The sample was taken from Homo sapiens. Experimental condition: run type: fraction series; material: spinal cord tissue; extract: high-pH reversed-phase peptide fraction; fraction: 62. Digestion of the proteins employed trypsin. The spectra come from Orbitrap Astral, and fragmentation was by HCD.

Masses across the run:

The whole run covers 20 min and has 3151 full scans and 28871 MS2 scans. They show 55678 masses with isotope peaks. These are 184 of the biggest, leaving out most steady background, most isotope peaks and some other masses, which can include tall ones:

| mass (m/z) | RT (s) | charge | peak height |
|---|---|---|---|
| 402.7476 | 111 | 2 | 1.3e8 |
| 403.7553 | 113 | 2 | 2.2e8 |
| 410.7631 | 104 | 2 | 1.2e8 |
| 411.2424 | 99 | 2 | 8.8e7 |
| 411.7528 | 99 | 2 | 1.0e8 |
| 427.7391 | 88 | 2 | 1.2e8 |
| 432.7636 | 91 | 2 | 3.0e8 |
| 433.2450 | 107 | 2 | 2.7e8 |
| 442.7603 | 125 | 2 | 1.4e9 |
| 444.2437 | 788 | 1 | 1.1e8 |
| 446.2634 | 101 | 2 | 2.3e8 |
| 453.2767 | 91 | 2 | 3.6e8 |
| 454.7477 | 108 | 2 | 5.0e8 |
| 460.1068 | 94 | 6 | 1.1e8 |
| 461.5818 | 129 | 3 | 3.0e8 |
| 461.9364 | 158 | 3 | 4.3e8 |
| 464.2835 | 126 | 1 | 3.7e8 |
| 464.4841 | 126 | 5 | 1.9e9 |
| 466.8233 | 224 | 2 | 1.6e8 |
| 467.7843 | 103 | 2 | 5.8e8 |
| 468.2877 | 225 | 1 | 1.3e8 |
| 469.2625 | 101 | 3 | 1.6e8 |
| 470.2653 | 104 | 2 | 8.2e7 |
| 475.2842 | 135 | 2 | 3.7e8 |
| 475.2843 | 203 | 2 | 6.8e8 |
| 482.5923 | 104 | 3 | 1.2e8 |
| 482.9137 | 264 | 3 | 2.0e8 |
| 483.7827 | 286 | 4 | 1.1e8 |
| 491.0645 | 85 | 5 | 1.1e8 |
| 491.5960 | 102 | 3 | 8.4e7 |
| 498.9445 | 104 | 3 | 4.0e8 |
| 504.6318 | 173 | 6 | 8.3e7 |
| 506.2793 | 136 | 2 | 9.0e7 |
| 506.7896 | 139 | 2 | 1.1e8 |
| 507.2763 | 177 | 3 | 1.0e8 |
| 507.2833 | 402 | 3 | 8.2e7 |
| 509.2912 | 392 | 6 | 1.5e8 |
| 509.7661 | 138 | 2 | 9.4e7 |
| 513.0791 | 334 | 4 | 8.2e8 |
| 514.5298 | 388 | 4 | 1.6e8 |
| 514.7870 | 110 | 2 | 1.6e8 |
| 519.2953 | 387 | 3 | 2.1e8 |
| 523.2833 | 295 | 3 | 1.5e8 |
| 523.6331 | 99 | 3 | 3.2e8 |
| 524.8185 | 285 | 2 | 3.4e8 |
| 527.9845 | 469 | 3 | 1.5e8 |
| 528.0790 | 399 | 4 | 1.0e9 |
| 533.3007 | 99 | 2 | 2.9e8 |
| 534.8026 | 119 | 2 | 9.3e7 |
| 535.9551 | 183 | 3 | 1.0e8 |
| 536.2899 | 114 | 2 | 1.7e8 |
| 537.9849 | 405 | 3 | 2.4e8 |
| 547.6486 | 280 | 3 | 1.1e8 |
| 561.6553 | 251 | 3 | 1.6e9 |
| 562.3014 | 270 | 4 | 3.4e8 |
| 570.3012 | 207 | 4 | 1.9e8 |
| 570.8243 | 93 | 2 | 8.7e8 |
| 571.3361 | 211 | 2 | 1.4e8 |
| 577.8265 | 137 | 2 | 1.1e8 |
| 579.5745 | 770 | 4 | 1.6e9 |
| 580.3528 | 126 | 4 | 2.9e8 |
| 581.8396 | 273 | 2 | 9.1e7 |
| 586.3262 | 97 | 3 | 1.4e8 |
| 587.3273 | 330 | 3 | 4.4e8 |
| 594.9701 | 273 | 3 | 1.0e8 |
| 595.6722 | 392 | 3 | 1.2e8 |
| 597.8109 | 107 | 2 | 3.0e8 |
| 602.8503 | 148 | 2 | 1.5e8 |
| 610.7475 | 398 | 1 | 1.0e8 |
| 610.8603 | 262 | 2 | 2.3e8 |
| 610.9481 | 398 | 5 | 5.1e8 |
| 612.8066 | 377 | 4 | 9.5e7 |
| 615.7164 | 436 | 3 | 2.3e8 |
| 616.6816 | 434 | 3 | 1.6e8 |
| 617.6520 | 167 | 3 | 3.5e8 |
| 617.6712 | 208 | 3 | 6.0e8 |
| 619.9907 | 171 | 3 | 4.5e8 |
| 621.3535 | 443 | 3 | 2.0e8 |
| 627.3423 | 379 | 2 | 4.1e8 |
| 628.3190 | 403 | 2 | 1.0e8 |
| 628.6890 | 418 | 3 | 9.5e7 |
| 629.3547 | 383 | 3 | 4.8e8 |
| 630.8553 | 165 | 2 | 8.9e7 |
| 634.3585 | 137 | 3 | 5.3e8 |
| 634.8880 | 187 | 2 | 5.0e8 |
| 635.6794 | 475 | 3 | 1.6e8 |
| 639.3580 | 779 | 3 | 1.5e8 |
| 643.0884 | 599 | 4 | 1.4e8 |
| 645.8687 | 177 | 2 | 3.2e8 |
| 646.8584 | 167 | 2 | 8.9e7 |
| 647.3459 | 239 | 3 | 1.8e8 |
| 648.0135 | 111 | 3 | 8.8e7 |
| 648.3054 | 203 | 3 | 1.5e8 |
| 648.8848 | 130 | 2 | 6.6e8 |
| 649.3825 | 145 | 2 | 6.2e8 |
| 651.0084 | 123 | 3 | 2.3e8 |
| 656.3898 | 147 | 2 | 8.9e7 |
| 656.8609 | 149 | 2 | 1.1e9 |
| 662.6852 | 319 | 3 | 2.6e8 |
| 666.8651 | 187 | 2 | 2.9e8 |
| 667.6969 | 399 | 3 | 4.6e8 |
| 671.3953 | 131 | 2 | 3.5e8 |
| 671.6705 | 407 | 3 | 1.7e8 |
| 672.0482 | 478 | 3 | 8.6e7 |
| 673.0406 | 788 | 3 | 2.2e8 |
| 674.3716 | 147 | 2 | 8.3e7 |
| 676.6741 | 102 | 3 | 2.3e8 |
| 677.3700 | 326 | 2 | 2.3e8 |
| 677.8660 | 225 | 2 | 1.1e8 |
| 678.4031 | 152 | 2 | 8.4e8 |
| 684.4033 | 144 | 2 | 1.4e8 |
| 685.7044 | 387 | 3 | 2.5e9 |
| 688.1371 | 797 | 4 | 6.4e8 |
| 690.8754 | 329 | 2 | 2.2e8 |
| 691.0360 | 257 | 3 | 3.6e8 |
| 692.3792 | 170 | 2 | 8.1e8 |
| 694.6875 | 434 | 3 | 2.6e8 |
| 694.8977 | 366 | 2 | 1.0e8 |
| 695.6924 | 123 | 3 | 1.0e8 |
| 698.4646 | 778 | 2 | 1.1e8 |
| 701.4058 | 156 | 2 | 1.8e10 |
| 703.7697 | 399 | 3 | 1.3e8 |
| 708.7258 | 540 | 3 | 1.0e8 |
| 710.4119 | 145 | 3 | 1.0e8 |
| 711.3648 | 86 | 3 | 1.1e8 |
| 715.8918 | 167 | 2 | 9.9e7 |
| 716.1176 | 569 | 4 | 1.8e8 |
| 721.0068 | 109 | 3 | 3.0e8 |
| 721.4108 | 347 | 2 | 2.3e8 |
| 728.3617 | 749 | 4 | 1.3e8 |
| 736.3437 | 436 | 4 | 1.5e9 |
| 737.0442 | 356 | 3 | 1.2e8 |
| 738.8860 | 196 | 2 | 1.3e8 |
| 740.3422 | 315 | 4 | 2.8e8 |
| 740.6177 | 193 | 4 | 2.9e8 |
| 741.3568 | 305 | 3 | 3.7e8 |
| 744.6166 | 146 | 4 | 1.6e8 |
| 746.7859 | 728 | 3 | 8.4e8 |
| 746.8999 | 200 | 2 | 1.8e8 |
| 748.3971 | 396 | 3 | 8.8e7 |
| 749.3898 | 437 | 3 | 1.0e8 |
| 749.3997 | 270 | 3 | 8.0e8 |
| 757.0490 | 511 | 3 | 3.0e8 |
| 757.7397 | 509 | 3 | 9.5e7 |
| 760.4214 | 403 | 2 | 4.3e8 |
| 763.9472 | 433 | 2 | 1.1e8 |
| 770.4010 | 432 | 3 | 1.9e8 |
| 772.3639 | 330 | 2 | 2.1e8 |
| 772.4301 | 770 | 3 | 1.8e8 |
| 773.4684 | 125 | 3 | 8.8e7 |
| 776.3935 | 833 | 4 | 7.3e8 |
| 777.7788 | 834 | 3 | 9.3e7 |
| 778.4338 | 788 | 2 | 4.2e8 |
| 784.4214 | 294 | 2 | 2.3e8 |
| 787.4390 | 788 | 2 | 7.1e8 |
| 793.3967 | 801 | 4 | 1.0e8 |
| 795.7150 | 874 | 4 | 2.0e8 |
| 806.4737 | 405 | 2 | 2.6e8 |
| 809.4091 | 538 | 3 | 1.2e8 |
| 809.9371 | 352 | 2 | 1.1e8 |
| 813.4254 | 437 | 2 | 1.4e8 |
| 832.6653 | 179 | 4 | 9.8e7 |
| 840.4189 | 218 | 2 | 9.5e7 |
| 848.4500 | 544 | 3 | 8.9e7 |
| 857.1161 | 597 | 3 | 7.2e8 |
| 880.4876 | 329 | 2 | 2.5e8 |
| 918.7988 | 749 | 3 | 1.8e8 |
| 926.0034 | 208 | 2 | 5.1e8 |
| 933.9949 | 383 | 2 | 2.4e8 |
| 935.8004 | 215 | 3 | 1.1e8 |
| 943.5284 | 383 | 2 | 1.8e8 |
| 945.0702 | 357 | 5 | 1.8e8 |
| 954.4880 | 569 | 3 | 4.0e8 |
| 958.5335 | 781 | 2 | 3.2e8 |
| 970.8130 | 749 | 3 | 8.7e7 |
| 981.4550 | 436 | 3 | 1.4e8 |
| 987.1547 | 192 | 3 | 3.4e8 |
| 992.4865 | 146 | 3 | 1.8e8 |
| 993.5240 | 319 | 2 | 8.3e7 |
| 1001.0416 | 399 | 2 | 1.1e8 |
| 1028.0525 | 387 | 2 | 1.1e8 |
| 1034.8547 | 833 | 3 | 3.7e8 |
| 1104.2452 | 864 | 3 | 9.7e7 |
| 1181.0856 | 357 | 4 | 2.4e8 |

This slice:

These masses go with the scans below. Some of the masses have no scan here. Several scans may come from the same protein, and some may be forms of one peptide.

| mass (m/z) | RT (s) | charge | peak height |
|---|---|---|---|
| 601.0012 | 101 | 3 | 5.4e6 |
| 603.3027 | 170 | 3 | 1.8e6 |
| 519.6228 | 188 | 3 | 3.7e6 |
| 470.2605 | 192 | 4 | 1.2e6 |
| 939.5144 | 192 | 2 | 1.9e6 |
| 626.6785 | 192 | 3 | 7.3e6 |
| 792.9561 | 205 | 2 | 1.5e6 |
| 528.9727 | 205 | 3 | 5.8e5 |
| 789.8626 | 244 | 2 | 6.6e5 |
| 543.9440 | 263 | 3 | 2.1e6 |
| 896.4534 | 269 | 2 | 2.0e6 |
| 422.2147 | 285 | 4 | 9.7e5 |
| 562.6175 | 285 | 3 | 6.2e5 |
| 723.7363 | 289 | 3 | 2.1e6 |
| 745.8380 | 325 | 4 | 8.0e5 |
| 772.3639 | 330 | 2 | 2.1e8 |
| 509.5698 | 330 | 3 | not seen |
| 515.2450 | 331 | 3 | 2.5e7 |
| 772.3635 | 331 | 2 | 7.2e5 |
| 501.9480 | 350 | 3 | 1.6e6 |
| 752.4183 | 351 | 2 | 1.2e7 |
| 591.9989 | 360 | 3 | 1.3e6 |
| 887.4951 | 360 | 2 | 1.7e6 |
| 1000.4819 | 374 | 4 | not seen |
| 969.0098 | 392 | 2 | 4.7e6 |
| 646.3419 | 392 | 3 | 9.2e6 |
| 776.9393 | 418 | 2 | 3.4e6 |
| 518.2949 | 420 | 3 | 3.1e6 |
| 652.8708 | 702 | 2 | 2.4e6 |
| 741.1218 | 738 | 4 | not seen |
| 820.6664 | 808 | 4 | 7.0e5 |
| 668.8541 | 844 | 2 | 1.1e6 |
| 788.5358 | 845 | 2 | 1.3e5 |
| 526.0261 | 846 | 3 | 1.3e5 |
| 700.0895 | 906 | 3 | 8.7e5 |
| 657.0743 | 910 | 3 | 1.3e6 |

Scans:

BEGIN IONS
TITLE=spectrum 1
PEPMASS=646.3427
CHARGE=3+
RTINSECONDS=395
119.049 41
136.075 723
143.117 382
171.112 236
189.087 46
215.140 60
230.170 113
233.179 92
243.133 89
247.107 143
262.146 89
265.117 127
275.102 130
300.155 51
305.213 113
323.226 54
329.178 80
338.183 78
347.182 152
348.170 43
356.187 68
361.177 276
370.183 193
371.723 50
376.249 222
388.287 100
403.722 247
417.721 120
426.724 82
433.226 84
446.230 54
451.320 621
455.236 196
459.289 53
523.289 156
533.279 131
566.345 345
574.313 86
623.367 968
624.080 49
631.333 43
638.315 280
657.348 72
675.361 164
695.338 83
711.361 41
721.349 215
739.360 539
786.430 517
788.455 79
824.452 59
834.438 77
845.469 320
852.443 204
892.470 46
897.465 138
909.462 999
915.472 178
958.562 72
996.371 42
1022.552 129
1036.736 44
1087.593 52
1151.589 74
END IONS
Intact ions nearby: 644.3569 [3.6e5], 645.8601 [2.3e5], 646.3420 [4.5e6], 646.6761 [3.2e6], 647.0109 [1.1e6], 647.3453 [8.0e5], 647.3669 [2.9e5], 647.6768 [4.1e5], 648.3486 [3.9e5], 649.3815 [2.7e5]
Call: [+304.2071]-AM[+15.9949]DTLGIEYGDK[+304.2071]
Confidence: secure
Assigned peaks: 136.075 Y immonium, 143.117 internal-LG-CO, 171.112 internal-LG, 215.140 internal-TL, 243.133 internal-IE, 300.155 internal-GIE, 305.213 cleaved tag, 376.249 b1, 451.320 y1, 459.289 b2-CH4SO, 523.289 b2, 566.345 y2, 574.313 b3-CH4SO, 623.367 y3, 638.315 b3, 675.361 b4-CH4SO, 711.361 a4, 721.349 b4-H2O, 739.360 b4, 786.430 y4, 824.452 a5, 834.438 b5-H2O, 845.469 b6-CH4SO, 852.443 b5, 897.465 y5-H2O, 909.462 b6, 915.472 y5, 1022.552 b7, 1087.593 b8-CH4SO, 1151.589 b8

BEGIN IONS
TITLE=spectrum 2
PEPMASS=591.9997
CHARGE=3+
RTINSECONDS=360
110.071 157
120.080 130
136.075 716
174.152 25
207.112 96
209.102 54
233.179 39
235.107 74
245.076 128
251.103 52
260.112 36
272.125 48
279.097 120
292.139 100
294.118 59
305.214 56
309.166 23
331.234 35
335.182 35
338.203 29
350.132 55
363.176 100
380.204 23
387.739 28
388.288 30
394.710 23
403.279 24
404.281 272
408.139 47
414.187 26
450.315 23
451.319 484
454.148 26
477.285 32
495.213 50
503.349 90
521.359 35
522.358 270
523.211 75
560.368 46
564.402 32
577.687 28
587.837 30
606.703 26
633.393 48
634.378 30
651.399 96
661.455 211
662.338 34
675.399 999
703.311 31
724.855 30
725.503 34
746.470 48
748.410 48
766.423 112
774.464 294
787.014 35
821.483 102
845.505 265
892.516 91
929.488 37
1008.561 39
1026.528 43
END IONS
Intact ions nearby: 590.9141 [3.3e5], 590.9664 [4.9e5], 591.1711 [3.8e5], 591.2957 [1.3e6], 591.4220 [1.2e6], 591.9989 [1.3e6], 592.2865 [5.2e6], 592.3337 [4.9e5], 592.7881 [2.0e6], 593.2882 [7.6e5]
Call: [+304.2071]-VVGDVAYDEAK[+304.2071]
Confidence: secure
Assigned peaks: 136.075 Y immonium, 207.112 internal-AY-CO, 235.107 internal-AY, 245.076 internal-DE, 251.103 internal-YD-CO, 272.125 internal-VGD, 279.097 internal-YD, 305.214 cleaved tag, 350.132 internal-AYD, 404.281 b1, 408.139 internal-YDE, 451.319 y1, 503.349 b2, 522.358 y2, 560.368 b3, 633.393 y3-H2O, 634.378 y3-NH3, 651.399 y3, 675.399 b4, 746.470 a5, 748.410 y4-H2O, 766.423 y4, 774.464 b5, 845.505 b6, 929.488 y5, 1008.561 b7

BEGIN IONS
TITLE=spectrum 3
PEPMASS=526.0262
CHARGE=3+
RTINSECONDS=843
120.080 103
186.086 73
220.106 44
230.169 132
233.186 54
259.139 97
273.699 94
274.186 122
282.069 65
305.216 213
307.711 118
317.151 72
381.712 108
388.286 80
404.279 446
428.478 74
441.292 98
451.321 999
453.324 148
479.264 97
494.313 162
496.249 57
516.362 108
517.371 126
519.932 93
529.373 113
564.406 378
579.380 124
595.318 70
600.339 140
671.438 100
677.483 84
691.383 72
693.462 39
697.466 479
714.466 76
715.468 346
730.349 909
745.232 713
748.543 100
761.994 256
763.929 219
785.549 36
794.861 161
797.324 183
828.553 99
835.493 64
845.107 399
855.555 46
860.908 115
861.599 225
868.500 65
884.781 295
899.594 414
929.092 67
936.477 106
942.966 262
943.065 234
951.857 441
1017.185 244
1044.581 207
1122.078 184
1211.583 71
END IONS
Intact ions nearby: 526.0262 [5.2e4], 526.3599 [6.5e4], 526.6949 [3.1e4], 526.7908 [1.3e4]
Call: [+304.2071]-VIPTLALLK[+304.2071]
Confidence: secure
Assigned peaks: 305.216 cleaved tag, 404.279 b1, 451.321 y1, 517.371 b2, 564.406 y2, 677.483 y3, 697.466 b4-H2O, 715.468 b4, 828.553 b5, 861.599 y5, 899.594 b6

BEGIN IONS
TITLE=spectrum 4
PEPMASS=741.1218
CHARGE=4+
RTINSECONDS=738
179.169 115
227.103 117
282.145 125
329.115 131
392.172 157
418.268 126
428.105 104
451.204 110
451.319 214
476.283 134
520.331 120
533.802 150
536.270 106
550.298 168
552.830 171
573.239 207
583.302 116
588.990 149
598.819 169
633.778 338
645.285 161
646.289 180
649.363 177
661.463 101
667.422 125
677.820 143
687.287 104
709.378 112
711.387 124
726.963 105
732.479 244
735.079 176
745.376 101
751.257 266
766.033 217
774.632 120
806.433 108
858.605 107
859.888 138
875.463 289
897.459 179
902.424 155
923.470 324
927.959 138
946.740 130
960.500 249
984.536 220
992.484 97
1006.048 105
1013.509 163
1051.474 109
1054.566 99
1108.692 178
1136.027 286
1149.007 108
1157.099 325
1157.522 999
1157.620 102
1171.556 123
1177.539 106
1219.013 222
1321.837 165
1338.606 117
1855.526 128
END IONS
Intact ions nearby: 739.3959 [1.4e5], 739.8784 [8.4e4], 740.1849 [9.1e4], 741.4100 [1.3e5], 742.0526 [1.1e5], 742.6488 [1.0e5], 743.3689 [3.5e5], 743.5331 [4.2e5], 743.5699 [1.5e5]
Call: [+304.2071]-MNVPETMNEVLDMSDDEVRK[+304.2071] isolated at M+1
Confidence: favoured
Assigned peaks: 418.268 y4 2+, 451.319 y1, 550.298 b2, 649.363 b3, 875.463 b5

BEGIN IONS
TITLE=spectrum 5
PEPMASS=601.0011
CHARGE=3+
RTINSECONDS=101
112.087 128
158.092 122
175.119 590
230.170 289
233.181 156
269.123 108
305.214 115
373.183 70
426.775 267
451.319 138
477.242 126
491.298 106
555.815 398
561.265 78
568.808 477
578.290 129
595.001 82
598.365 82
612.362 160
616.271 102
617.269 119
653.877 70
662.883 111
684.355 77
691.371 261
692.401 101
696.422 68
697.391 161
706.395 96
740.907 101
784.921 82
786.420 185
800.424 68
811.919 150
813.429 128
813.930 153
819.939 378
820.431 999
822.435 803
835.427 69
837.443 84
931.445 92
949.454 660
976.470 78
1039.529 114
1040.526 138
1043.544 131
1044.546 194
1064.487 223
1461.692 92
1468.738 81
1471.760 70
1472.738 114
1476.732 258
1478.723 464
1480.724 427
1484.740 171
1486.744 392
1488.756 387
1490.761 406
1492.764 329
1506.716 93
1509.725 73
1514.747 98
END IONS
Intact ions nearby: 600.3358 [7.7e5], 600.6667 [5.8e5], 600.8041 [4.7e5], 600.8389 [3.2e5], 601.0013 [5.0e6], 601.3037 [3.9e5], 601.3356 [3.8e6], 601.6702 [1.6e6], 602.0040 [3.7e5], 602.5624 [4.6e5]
Call: [+304.2071]-K[+304.2071]DEELTSSQR
Confidence: secure
Assigned peaks: 112.087 R-NH3 immonium, 158.092 y1-NH3, 175.119 y1, 305.214 cleaved tag, 373.183 y3-NH3, 426.775 b2 2+, 477.242 y4, 491.298 b3 2+, 555.815 b4 2+, 561.265 y5-NH3, 578.290 y5, 595.001 p-H2O 3+, 612.362 b5 2+, 653.877 b6-H2O 2+, 662.883 b6 2+, 691.371 y6, 697.391 b7-H2O 2+, 706.395 b7 2+, 740.907 b8-H2O 2+, 813.930 b9 2+, 931.445 y8-H2O, 949.454 y8, 1064.487 y9

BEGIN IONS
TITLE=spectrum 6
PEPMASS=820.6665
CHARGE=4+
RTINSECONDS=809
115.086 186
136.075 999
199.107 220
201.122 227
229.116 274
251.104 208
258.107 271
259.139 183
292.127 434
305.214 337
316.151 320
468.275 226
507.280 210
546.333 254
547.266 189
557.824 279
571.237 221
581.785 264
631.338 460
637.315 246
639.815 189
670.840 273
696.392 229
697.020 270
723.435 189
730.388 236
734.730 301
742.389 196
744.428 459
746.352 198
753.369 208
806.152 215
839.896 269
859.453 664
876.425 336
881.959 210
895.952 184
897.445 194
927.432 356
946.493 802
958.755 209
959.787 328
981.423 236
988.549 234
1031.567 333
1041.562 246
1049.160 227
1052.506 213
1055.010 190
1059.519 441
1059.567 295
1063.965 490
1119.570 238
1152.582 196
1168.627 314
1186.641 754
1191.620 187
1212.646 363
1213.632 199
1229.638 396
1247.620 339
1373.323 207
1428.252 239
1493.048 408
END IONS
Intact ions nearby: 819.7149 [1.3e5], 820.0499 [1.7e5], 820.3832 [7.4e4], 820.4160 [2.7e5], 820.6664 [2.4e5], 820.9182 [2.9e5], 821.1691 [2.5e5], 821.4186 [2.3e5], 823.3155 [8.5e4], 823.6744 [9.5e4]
Call: [+304.2071]-YYLDSLDRIGAADYQPTEQ[+0.9840]DILRTR isolated at M+2
Confidence: uncertain
Close rivals: [+304.2071]-YYLDSLDRIGAADYQ[+0.9840]PTEQDILRTR isolated at M+2 (outside chance); [+304.2071]-YYLDSLDRIGAADYQPTEQDILRTR isolated at M+3 (outside chance)
Assigned peaks (top candidate): 136.075 Y immonium, 258.107 internal-AAD, 259.139 y2-NH3, 305.214 cleaved tag, 316.151 internal-LDS, 468.275 b1, 507.280 y8-H2O 2+, 631.338 b2, 670.840 y11-NH3 2+, 742.389 b10-NH3 2+, 744.428 b3, 859.453 b4, 946.493 b5, 1031.567 y8, 1041.562 b6-H2O, 1059.567 b6, 1212.646 y10-NH3, 1229.638 y10

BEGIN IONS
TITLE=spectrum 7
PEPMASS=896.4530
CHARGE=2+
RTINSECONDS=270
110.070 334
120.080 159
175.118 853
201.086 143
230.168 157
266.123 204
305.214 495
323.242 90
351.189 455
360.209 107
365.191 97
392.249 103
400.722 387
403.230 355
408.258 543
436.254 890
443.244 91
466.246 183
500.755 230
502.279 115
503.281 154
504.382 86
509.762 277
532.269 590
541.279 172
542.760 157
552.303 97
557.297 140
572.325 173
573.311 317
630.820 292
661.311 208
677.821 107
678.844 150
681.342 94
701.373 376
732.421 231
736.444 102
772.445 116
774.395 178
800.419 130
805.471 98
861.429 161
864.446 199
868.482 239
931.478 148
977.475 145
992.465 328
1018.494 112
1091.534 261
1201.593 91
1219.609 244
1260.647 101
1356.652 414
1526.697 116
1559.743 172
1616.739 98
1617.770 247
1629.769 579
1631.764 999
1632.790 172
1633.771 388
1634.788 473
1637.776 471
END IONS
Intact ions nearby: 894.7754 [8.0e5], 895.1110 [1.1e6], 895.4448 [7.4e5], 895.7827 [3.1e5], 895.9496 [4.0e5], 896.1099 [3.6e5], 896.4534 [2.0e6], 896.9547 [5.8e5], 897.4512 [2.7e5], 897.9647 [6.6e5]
Call: [+304.2071]-MHQVMSIEEVER
Confidence: secure
Assigned peaks: 110.070 H immonium, 175.118 y1, 266.123 internal-HQ, 305.214 cleaved tag, 365.191 internal-HQV, 403.230 y3, 408.258 a1, 436.254 b1, 500.755 b6-H2O 2+, 509.762 b6 2+, 532.269 y4, 557.297 b7-H2O 2+, 573.311 b2, 630.820 b8 2+, 661.311 y5, 701.373 b3, 774.395 y6, 861.429 y7, 931.478 b5, 992.465 y8, 1018.494 b6, 1091.534 y9, 1201.593 y10-H2O, 1219.609 y10, 1260.647 b8, 1356.652 y11, 1617.770 b11

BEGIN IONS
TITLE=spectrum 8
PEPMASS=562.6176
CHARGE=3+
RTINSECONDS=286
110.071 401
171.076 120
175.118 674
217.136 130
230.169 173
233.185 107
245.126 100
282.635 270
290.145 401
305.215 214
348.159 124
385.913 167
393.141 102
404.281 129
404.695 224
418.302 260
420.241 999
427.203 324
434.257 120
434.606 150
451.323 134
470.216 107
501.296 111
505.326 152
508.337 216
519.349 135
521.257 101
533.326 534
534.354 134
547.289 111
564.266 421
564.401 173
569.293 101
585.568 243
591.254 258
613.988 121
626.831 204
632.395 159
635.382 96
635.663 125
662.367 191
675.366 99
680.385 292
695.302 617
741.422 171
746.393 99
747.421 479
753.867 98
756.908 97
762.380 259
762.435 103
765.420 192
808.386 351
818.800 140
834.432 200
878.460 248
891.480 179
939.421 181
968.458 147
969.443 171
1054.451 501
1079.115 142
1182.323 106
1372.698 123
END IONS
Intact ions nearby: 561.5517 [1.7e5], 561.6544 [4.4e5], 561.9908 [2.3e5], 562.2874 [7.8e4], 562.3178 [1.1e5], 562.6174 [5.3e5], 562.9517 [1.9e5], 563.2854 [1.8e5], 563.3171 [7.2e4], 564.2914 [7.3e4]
Call: [+304.2071]-DIVN[+0.9840]MLMHHDR
Confidence: secure
Assigned peaks: 110.071 H immonium, 175.118 y1, 282.635 y4 2+, 290.145 y2, 305.215 cleaved tag, 348.159 y5 2+, 404.695 y6 2+, 420.241 b1, 427.203 y3, 470.216 y7 2+, 505.326 a2, 533.326 b2, 564.266 y4, 632.395 b3, 695.302 y5, 747.421 b4, 808.386 y6, 878.460 b5, 939.421 y7, 1054.451 y8

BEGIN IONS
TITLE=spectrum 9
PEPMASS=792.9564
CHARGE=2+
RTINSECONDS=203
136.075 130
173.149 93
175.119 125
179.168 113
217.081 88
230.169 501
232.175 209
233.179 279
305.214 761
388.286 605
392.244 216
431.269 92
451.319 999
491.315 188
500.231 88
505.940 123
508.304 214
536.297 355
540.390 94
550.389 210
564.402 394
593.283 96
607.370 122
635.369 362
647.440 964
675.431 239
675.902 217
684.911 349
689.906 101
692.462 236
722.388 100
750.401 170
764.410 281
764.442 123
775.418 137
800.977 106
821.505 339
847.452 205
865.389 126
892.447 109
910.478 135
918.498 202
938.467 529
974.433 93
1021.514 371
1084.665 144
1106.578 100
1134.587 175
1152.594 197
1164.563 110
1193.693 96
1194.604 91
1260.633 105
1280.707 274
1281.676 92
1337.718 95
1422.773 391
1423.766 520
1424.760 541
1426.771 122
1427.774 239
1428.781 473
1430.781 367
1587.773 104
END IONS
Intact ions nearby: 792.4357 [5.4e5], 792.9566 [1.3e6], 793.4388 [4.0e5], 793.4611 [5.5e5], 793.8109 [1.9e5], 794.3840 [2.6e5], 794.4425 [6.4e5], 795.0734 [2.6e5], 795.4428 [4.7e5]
Call: [+304.2071]-SGSVEEQLK[+304.2071]
Confidence: secure
Assigned peaks: 305.214 cleaved tag, 392.244 b1, 451.319 y1, 508.304 a3, 536.297 b3, 564.402 y2, 607.370 a4, 635.369 b4, 675.431 y3-NH3, 692.462 y3, 764.410 b5, 821.505 y4, 1021.514 b7, 1134.587 b8

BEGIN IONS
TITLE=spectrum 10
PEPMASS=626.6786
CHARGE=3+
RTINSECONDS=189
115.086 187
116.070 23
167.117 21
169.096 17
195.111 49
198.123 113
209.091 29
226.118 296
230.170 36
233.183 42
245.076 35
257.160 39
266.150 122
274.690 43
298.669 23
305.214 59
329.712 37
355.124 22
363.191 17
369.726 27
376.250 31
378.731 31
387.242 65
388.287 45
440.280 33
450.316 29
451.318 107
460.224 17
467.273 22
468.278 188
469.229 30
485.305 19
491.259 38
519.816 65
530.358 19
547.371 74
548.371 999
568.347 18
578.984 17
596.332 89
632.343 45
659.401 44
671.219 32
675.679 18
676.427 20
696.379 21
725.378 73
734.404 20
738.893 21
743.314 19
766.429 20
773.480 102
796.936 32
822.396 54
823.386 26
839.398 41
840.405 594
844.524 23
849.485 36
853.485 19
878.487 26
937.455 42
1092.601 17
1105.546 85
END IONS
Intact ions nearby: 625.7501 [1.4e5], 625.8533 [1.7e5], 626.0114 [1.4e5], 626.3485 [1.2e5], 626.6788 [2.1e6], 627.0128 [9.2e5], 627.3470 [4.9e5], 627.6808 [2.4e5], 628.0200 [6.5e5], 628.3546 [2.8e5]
Call: [+304.2071]-YQEDPPAPQPK[+304.2071]
Confidence: secure
Assigned peaks: 167.117 internal-PP-CO, 169.096 internal-PA, 195.111 internal-PP, 198.123 internal-PQ-CO, 226.118 internal-PQ, 245.076 internal-ED, 266.150 internal-PPA, 274.690 y2 2+, 305.214 cleaved tag, 378.731 y4-NH3 2+, 387.242 y4 2+, 440.280 a1, 451.318 y1, 468.278 b1, 491.259 internal-PPAPQ, 519.816 y7 2+, 530.358 y2-H2O, 548.371 y2, 568.347 a2, 596.332 b2, 659.401 y3-NH3, 676.427 y3, 725.378 b3, 773.480 y4, 822.396 b4-H2O, 823.386 b4-NH3, 840.405 b4, 844.524 y5, 937.455 b5, 1105.546 b7

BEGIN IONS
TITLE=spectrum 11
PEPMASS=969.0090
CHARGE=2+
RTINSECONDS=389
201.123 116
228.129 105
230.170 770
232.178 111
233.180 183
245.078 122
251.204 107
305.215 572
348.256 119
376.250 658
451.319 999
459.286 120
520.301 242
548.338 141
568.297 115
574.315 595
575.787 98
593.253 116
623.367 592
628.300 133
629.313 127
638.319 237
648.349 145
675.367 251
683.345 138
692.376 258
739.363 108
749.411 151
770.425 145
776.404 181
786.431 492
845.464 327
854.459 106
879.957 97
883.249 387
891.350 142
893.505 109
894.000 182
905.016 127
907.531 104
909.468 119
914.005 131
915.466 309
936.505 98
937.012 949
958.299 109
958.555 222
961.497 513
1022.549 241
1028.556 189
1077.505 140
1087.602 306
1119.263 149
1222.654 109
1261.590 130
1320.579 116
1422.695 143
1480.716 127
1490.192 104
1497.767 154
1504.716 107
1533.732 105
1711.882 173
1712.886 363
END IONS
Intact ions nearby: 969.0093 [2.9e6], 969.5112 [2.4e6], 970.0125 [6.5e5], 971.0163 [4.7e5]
The same neutral mass as scan 1, in a different charge state and at about the same time. Recurring here: scan 1's b3, b4, b6, b7, y1, y3, y4 and y5.
Call: [+304.2071]-AM[+15.9949]DTLGIEYGDK[+304.2071]
Confidence: secure
Assigned peaks: 305.215 cleaved tag, 348.256 a1, 376.250 b1, 451.319 y1, 459.286 b2-CH4SO, 548.338 y2-H2O, 574.315 b3-CH4SO, 623.367 y3, 638.319 b3, 675.367 b4-CH4SO, 739.363 b4, 786.431 y4, 845.464 b6-CH4SO, 909.468 b6, 915.466 y5, 937.012 p-CH4SO 2+, 958.555 b7-CH4SO, 1022.549 b7, 1028.556 y6, 1497.767 y11-CH4SO

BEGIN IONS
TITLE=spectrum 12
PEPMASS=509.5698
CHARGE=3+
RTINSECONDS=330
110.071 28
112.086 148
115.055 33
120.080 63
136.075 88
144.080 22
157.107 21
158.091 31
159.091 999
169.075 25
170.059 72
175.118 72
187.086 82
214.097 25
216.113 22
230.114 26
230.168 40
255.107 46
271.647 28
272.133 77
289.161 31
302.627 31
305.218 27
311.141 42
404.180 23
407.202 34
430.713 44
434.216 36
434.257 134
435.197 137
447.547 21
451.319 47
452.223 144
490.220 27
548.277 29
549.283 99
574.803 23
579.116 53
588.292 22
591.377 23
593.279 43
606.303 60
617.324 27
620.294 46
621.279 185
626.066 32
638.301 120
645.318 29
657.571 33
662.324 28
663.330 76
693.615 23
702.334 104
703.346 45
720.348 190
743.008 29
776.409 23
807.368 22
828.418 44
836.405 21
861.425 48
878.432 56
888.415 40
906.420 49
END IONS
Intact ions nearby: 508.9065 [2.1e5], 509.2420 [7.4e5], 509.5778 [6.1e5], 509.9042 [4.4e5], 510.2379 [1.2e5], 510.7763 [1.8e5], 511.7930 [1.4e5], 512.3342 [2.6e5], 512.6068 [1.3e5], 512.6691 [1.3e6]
Call: no reliable match

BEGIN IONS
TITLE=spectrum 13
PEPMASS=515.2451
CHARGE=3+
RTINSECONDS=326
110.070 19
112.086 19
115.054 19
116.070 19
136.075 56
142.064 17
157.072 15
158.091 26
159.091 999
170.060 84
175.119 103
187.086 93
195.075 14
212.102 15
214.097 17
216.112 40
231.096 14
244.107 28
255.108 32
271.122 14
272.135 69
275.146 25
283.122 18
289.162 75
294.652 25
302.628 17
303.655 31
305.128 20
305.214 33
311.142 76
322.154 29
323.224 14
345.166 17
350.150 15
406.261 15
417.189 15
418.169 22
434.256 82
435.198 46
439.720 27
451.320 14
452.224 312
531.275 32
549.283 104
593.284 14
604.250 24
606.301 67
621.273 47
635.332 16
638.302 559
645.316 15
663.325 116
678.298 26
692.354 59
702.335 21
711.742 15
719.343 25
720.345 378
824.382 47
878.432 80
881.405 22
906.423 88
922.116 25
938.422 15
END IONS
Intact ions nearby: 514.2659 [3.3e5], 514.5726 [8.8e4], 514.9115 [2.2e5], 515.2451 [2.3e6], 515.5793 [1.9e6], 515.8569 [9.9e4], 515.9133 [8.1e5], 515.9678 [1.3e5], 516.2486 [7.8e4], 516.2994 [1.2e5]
Call: [+304.2071]-EDGGGWWYNR
Confidence: secure
Assigned peaks: 112.086 R-NH3 immonium, 136.075 Y immonium, 158.091 y1-NH3, 159.091 W immonium, 175.119 y1, 216.112 internal-GW-CO, 244.107 internal-GW, 272.135 y2-NH3, 289.162 y2, 305.214 cleaved tag, 311.142 y4-NH3 2+, 322.154 internal-WY-CO, 350.150 internal-WY, 406.261 a1, 434.256 b1, 435.198 y3-NH3, 452.224 y3, 531.275 b2-H2O, 549.283 b2, 606.301 b3, 621.273 y4-NH3, 635.332 a4, 638.302 y4, 645.316 b4-H2O, 663.325 b4, 692.354 a5, 702.335 b5-H2O, 720.345 b5, 824.382 y5, 878.432 a6, 881.405 y6, 906.423 b6, 938.422 y7

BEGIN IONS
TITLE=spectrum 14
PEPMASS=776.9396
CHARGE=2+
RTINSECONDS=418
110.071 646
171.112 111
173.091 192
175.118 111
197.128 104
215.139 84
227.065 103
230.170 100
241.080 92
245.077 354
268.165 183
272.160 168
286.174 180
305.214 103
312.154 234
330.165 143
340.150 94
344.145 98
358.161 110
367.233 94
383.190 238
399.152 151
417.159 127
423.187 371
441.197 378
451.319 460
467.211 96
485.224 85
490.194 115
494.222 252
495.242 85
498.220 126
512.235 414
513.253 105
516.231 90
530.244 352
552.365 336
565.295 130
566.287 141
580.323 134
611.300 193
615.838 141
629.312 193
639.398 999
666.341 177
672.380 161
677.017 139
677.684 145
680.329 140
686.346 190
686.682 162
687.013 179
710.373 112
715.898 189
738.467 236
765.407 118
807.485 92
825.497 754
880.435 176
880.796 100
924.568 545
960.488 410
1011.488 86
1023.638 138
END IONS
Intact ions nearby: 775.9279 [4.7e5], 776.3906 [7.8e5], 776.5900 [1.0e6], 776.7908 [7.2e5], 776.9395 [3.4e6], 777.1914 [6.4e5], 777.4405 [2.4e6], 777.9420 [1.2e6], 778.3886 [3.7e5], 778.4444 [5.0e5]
Call: EDLTAVVSVSTK[+304.2071]
Confidence: secure
Assigned peaks: 171.112 internal-AV, 173.091 internal-TA, 197.128 internal-LT-H2O, 215.139 internal-LT, 227.065 b2-H2O, 245.077 b2, 268.165 internal-LTA-H2O, 272.160 internal-TAV, 286.174 internal-LTA, 305.214 cleaved tag, 330.165 a3, 340.150 b3-H2O, 358.161 b3, 441.197 b4-H2O, 451.319 y1, 512.235 b5-H2O, 530.244 b5, 552.365 y2, 611.300 b6-H2O, 629.312 b6, 639.398 y3, 710.373 b7-H2O, 738.467 y4, 807.485 y5-H2O, 825.497 y5, 924.568 y6, 1023.638 y7

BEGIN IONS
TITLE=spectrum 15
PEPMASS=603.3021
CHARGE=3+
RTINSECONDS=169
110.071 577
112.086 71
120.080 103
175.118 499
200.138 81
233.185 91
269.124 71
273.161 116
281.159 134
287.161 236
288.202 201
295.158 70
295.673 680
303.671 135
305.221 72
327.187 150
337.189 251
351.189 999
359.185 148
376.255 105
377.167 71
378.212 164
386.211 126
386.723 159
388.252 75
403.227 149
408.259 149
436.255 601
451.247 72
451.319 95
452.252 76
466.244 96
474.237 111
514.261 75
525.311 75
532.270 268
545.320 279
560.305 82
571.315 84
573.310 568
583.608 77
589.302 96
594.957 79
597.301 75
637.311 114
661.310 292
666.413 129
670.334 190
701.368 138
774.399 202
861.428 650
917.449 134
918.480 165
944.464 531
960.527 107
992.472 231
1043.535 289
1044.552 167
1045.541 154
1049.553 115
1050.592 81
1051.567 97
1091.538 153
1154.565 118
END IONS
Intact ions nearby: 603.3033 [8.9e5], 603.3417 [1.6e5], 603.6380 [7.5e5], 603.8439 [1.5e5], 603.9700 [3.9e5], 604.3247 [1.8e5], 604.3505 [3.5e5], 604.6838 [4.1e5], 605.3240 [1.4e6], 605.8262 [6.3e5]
Compared with scan 7, this peptide measures about 15.99 Da heavier. The peaks in common include scan 7's b2, b3, y1, y3, y4, y5, y6 and y7.
Call: [+304.2071]-MHQVM[+15.9949]SIEEVER
Confidence: probable
Close rivals: [+304.2071]-M[+15.9949]HQVMSIEEVER (outside chance)
Assigned peaks (top candidate): 110.071 H immonium, 112.086 R-NH3 immonium, 175.118 y1, 287.161 b2 2+, 351.189 b3 2+, 403.227 y3, 408.259 a1, 436.255 b1, 474.237 b5 2+, 514.261 y4-H2O, 532.270 y4, 545.320 a2, 573.310 b2, 597.301 p-H2O 3+, 661.310 y5, 701.368 b3, 774.399 y6, 861.428 y7, 944.464 y8-CH4SO, 1043.535 y9-CH4SO

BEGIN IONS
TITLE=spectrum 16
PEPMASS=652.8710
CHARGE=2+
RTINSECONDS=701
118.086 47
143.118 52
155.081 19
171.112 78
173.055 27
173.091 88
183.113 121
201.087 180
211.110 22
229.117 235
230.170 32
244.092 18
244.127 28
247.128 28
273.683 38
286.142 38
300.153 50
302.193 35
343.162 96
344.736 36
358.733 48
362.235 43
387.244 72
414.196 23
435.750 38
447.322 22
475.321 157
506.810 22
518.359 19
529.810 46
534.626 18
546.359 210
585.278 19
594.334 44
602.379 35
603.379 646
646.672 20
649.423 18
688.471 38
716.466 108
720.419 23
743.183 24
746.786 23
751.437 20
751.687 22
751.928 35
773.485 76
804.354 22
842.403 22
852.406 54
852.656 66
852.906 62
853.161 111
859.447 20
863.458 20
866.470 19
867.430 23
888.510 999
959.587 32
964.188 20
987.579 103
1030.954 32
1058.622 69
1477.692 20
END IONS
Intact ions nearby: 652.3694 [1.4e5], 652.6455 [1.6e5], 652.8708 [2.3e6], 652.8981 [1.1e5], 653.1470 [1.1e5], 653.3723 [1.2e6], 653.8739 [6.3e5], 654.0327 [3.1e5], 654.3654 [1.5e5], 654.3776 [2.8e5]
Call: [+304.2071]-GLAGLGDVAEV
Confidence: secure
Assigned peaks: 118.086 y1, 143.118 internal-GL-CO, 171.112 internal-GL, 173.055 internal-GD, 173.091 internal-AE-CO, 201.087 internal-AE, 229.117 y2-H2O, 247.128 y2, 286.142 internal-LGD, 300.153 y3-H2O, 343.162 internal-GLGD, 362.235 b1, 447.322 a2, 475.321 b2, 518.359 a3, 546.359 b3, 603.379 b4, 688.471 a5, 716.466 b5, 773.485 b6, 888.510 b7, 959.587 a8, 987.579 b8, 1058.622 b9

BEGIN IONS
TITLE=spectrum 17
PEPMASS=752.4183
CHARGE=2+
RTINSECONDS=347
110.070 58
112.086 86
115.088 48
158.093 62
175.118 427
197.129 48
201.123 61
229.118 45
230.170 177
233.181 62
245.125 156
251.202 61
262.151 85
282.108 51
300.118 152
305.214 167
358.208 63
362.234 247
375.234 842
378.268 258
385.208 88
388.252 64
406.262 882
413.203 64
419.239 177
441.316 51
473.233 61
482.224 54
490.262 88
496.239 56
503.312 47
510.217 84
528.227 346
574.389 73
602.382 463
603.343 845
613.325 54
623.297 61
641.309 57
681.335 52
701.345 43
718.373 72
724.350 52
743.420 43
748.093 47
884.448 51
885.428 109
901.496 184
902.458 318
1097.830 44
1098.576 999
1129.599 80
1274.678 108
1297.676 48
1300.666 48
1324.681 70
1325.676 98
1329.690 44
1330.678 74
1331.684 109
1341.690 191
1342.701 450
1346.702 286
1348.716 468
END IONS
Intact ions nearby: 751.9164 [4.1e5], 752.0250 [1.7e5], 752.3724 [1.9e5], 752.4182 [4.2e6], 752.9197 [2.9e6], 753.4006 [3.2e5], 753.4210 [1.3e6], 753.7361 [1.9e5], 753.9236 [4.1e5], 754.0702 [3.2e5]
Call: [+304.2071]-TPVPSDIDISR
Confidence: secure
Assigned peaks: 112.086 R-NH3 immonium, 158.093 y1-NH3, 175.118 y1, 197.129 internal-PV, 201.123 internal-IS, 229.118 internal-DI, 245.125 y2-NH3, 262.151 y2, 282.108 internal-PSD-H2O, 300.118 internal-PSD, 305.214 cleaved tag, 358.208 y3-NH3, 375.234 y3, 378.268 a1, 406.262 b1, 413.203 internal-PSDI, 473.233 y4-NH3, 490.262 y4, 496.239 internal-PVPSD, 503.312 b2, 528.227 internal-PSDID, 574.389 a3, 602.382 b3, 603.343 y5, 641.309 internal-PSDIDI, 701.345 y6-NH3, 718.373 y6, 743.420 p-H2O 2+, 884.448 y8-H2O, 885.428 y8-NH3, 901.496 b6, 902.458 y8, 1098.576 y10, 1129.599 b8

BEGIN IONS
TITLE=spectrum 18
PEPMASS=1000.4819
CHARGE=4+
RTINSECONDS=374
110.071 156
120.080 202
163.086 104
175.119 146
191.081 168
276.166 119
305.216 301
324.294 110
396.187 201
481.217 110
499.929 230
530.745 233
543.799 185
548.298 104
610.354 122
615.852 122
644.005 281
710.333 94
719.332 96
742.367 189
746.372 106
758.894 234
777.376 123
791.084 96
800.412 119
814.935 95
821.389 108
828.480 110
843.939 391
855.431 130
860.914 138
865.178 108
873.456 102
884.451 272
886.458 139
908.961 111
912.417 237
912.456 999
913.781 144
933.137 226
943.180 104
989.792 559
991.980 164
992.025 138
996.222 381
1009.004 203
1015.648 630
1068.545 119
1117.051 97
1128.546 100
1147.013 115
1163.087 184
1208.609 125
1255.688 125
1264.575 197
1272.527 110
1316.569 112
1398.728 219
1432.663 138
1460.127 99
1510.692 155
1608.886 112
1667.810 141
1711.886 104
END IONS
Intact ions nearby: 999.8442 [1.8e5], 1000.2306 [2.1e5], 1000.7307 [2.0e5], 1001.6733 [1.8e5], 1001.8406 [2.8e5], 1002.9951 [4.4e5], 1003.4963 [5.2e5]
Call: [+304.2071]-K[+304.2071]FDEGEN[+0.9840]SLGQNSFSTTNNVC[+57.0215]NQNQEIASR isolated at M+1
Confidence: uncertain
Assigned peaks: 120.080 F immonium, 175.119 y1, 305.216 cleaved tag, 758.894 b8 2+, 843.939 b10 2+, 1117.051 b15-NH3 2+, 1432.663 y12

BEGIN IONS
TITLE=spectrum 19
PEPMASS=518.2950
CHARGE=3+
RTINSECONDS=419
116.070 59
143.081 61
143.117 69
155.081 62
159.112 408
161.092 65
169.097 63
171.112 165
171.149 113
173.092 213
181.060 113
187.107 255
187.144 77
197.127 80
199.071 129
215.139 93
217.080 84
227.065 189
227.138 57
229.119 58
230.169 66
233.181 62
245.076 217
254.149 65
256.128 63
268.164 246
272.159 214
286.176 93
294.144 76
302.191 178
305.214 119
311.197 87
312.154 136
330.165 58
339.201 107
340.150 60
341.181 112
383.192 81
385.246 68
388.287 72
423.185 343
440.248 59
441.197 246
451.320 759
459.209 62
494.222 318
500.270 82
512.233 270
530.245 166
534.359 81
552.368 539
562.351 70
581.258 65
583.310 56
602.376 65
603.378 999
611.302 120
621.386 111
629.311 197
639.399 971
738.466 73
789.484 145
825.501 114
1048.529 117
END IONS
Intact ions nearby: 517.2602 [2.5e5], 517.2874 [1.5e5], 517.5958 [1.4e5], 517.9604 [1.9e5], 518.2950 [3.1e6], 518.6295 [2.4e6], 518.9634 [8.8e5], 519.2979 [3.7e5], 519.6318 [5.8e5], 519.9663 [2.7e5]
Same neutral mass as scan 14, at another charge and at about the same time. Recurring here: scan 14's b2, b5, b6, y1, y2, y3, y4 and y5.
Call: EDLTAVVSVSTK[+304.2071]
Confidence: secure
Assigned peaks: 143.117 internal-AV-CO, 155.081 internal-TA-H2O, 159.112 internal-VS-CO, 169.097 internal-VS-H2O, 171.112 internal-AV, 173.092 internal-TA, 187.107 internal-VS, 187.144 internal-LT-CO, 197.127 internal-LT-H2O, 215.139 internal-LT, 217.080 a2, 227.065 b2-H2O, 229.119 internal-DL, 245.076 b2, 254.149 internal-TAV-H2O, 268.164 internal-LTA-H2O, 272.159 internal-TAV, 286.176 internal-LTA, 305.214 cleaved tag, 311.197 y3-H2O 2+, 330.165 a3, 340.150 b3-H2O, 385.246 internal-LTAV, 441.197 b4-H2O, 451.320 y1, 459.209 b4, 512.233 b5-H2O, 530.245 b5, 534.359 y2-H2O, 552.368 y2, 611.302 b6-H2O, 621.386 y3-H2O, 629.311 b6, 639.399 y3, 738.466 y4, 825.501 y5

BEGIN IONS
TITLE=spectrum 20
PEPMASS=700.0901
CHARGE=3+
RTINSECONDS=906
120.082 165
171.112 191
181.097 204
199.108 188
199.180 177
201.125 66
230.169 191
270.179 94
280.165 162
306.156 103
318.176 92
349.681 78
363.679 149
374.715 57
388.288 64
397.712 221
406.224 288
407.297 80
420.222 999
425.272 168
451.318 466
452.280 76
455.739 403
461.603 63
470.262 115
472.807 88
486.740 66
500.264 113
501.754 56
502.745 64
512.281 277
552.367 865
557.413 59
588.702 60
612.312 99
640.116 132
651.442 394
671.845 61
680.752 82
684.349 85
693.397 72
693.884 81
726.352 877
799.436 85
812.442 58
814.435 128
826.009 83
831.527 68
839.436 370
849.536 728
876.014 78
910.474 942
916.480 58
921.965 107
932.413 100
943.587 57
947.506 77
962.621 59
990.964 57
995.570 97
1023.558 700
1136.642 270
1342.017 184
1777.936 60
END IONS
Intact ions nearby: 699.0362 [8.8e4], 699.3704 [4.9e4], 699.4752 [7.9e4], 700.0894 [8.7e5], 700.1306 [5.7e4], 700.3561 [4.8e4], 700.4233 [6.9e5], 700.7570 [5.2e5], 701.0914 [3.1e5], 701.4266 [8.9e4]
Call: [+304.2071]-FC[+57.0215]NLALLLPTVTK[+304.2071]
Confidence: secure
Assigned peaks: 120.082 F immonium, 171.112 internal-PT-CO, 181.097 internal-PT-H2O, 199.108 internal-PT, 425.272 y5 2+, 451.318 y1, 452.280 b1, 472.807 y6-H2O 2+, 552.367 y2, 612.312 b2, 651.442 y3, 726.352 b3, 831.527 y5-H2O, 839.436 b4, 849.536 y5, 910.474 b5, 962.621 y6, 995.570 a6, 1023.558 b6, 1136.642 b7

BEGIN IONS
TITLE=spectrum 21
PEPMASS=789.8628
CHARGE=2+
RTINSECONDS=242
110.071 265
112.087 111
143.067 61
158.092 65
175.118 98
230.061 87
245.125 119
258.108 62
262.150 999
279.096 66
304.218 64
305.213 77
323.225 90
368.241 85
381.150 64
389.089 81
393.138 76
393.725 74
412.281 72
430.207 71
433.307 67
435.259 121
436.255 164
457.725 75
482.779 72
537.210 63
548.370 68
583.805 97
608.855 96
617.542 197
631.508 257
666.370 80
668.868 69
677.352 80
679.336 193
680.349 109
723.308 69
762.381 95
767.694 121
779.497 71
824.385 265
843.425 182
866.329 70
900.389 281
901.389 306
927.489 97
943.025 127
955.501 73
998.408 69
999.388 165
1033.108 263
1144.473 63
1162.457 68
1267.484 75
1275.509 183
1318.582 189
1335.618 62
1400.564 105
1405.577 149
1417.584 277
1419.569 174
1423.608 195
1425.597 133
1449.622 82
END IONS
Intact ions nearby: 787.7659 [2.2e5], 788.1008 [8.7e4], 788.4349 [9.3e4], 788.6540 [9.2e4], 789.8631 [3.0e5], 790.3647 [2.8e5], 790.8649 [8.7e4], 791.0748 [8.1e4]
Call: [+304.2071]-MGADYLSC[+57.0215]DSR
Confidence: secure
Assigned peaks: 112.087 R-NH3 immonium, 158.092 y1-NH3, 175.118 y1, 245.125 y2-NH3, 262.150 y2, 305.213 cleaved tag, 436.255 b1, 537.210 y4, 679.336 b4, 824.385 b5-H2O, 900.389 y7, 901.389 y7 isotope, 927.489 a6, 955.501 b6, 998.408 y8-NH3

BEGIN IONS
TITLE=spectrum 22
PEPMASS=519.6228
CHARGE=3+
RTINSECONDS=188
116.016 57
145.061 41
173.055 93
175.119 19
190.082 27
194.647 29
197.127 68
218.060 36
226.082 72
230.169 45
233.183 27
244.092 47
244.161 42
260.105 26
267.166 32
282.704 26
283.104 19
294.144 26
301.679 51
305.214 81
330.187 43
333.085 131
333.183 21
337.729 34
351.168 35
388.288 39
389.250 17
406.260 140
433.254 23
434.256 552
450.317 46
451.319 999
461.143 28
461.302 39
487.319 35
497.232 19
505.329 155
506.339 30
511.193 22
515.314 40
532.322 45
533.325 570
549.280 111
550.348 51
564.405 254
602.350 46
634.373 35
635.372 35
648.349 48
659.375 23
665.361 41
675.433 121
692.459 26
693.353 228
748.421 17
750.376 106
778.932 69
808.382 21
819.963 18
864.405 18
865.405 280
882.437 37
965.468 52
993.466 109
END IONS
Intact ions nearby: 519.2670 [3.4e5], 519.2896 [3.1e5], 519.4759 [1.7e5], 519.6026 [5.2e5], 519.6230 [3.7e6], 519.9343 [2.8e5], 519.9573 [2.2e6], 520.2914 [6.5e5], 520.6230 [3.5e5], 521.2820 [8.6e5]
Call: [+304.2071]-EVC[+57.0215]GDQIK[+304.2071]
Confidence: secure
Assigned peaks: 145.061 internal-GD-CO, 173.055 internal-GD, 218.060 internal-C[+57.0215]G, 244.092 internal-DQ, 260.105 internal-VC[+57.0215], 282.704 y2 2+, 305.214 cleaved tag, 333.085 internal-C[+57.0215]GD, 406.260 a1, 434.256 b1, 451.319 y1, 461.143 internal-C[+57.0215]GDQ, 505.329 a2, 515.314 b2-H2O, 533.325 b2, 564.405 y2, 665.361 a3, 675.433 y3-NH3, 692.459 y3, 693.353 b3, 750.376 b4, 778.932 p 2+, 865.405 b5, 965.468 a6, 993.466 b6

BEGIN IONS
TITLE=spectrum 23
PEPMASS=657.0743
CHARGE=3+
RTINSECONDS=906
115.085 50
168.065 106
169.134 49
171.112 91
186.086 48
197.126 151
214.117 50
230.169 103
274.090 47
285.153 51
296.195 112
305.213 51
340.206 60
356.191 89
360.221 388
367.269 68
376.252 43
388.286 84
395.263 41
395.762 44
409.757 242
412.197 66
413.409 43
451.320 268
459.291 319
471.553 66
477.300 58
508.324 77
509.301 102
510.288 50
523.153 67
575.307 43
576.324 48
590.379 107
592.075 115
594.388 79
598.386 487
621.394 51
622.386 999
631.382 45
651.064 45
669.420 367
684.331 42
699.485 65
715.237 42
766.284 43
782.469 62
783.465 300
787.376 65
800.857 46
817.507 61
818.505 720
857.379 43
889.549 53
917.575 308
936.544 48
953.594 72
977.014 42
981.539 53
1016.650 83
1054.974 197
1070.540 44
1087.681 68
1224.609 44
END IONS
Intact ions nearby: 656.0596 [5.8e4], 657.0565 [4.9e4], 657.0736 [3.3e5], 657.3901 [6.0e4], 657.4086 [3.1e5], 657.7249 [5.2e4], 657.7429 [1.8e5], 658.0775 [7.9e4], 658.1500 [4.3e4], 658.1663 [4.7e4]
Call: [+304.2071]-FGIPVVVAVNAFK[+304.2071]
Confidence: secure
Assigned peaks: 169.134 internal-PV-CO, 171.112 internal-GI, 186.086 internal-NA, 197.126 internal-PV, 214.117 internal-VN, 285.153 internal-AVN, 296.195 internal-PVV, 305.213 cleaved tag, 356.191 internal-AVNA, 395.263 internal-PVVV, 451.320 y1, 509.301 b2, 594.388 a3, 598.386 y2, 622.386 b3, 651.064 p-H2O 3+, 669.420 y3, 783.465 y4, 818.505 b5, 917.575 b6, 936.544 y6-NH3, 1016.650 b7, 1087.681 b8

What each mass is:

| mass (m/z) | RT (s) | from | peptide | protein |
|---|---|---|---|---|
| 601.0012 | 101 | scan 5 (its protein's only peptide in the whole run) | [+304.2071]-K[+304.2071]DEELTSSQR | MBOAT2 (rests on one peptide) |
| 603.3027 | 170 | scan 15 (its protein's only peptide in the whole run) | [+304.2071]-MHQVM[+15.9949]SIEEVER (site uncertain) | CHMP6 (rests on one peptide) |
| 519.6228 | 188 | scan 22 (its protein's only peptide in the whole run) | [+304.2071]-EVC[+57.0215]GDQIK[+304.2071] | BSCL2 (rests on one peptide) |
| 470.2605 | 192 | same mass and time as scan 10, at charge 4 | [+304.2071]-YQEDPPAPQPK[+304.2071] | TJP2 |
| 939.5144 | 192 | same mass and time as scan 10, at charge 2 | [+304.2071]-YQEDPPAPQPK[+304.2071] | TJP2 |
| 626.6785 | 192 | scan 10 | [+304.2071]-YQEDPPAPQPK[+304.2071] | TJP2 |
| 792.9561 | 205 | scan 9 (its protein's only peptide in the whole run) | [+304.2071]-SGSVEEQLK[+304.2071] | RTN4IP1 (rests on one peptide) |
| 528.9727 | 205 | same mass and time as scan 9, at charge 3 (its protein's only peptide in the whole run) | [+304.2071]-SGSVEEQLK[+304.2071] | RTN4IP1 (rests on one peptide) |
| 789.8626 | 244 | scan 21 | [+304.2071]-MGADYLSC[+57.0215]DSR | TJP2 |
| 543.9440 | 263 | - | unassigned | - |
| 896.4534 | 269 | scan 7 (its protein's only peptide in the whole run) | [+304.2071]-MHQVMSIEEVER | CHMP6 (rests on one peptide) |
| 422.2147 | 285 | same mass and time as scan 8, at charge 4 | [+304.2071]-DIVN[+0.9840]MLMHHDR | PYGB (or a close relative) |
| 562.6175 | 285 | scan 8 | [+304.2071]-DIVN[+0.9840]MLMHHDR | PYGB (or a close relative) |
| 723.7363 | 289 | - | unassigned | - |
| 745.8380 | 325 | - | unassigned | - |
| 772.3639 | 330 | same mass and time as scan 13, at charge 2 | [+304.2071]-EDGGGWWYNR | FGB |
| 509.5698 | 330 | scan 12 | unassigned | - |
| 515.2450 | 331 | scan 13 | [+304.2071]-EDGGGWWYNR | FGB |
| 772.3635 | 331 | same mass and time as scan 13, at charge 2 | [+304.2071]-EDGGGWWYNR | FGB |
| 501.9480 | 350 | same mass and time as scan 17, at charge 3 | [+304.2071]-TPVPSDIDISR | MTHFD1 |
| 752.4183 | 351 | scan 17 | [+304.2071]-TPVPSDIDISR | MTHFD1 |
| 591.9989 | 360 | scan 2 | [+304.2071]-VVGDVAYDEAK[+304.2071] | MTHFD1 |
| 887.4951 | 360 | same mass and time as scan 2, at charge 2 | [+304.2071]-VVGDVAYDEAK[+304.2071] | MTHFD1 |
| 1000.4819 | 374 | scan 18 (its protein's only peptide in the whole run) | [+304.2071]-K[+304.2071]FDEGEN[+0.9840]SLGQNSFSTTNNVC[+57.0215]NQNQEIASR isolated at M+1 (only a guess) | MBOAT2, if the peptide is right (rests on one peptide) |
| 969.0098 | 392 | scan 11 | [+304.2071]-AM[+15.9949]DTLGIEYGDK[+304.2071] | GNAO1 |
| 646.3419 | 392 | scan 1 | [+304.2071]-AM[+15.9949]DTLGIEYGDK[+304.2071] | GNAO1 |
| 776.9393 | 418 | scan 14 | EDLTAVVSVSTK[+304.2071] | TJP2 |
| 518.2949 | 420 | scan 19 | EDLTAVVSVSTK[+304.2071] | TJP2 |
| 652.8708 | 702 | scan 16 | [+304.2071]-GLAGLGDVAEV | PYGB |
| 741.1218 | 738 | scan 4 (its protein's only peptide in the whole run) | [+304.2071]-MNVPETMNEVLDMSDDEVRK[+304.2071] isolated at M+1 (uncertain) | ANK3, if the peptide is right (rests on one peptide) |
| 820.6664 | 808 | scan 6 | [+304.2071]-YYLDSLDRIGAADYQPTEQ[+0.9840]DILRTR isolated at M+2 (only a guess) | GNAO1, if the peptide is right |
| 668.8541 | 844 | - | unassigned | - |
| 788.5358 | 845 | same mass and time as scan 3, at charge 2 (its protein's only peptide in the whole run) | [+304.2071]-VIPTLALLK[+304.2071] | TXNDC9 (rests on one peptide) |
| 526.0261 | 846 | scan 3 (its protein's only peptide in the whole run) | [+304.2071]-VIPTLALLK[+304.2071] | TXNDC9 (rests on one peptide) |
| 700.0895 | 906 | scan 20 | [+304.2071]-FC[+57.0215]NLALLLPTVTK[+304.2071] | RMDN2 |
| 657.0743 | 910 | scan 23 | [+304.2071]-FGIPVVVAVNAFK[+304.2071] | MTHFD1 |

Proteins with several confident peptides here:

- Scans 2, 17 and 23: 3 peptides of C-1-tetrahydrofolate synthase, cytoplasmic (MTHFD1, P11586). These scans cover residues 252-262, 314-324 and 748-760 of its 935 residues.
- Scans 8 and 16: 2 peptides of Glycogen phosphorylase, brain form (PYGB, P11216). These scans cover residues 18-28 and 761-771 of its 843 residues. 1 of the peptides could also come from a close relative.
- Scans 10, 14, 19 and 21: 3 peptides of Tight junction protein 2 (TJP2, Q9UDY2). These scans cover residues 479-489, 704-715 and 907-917 of its 1190 residues.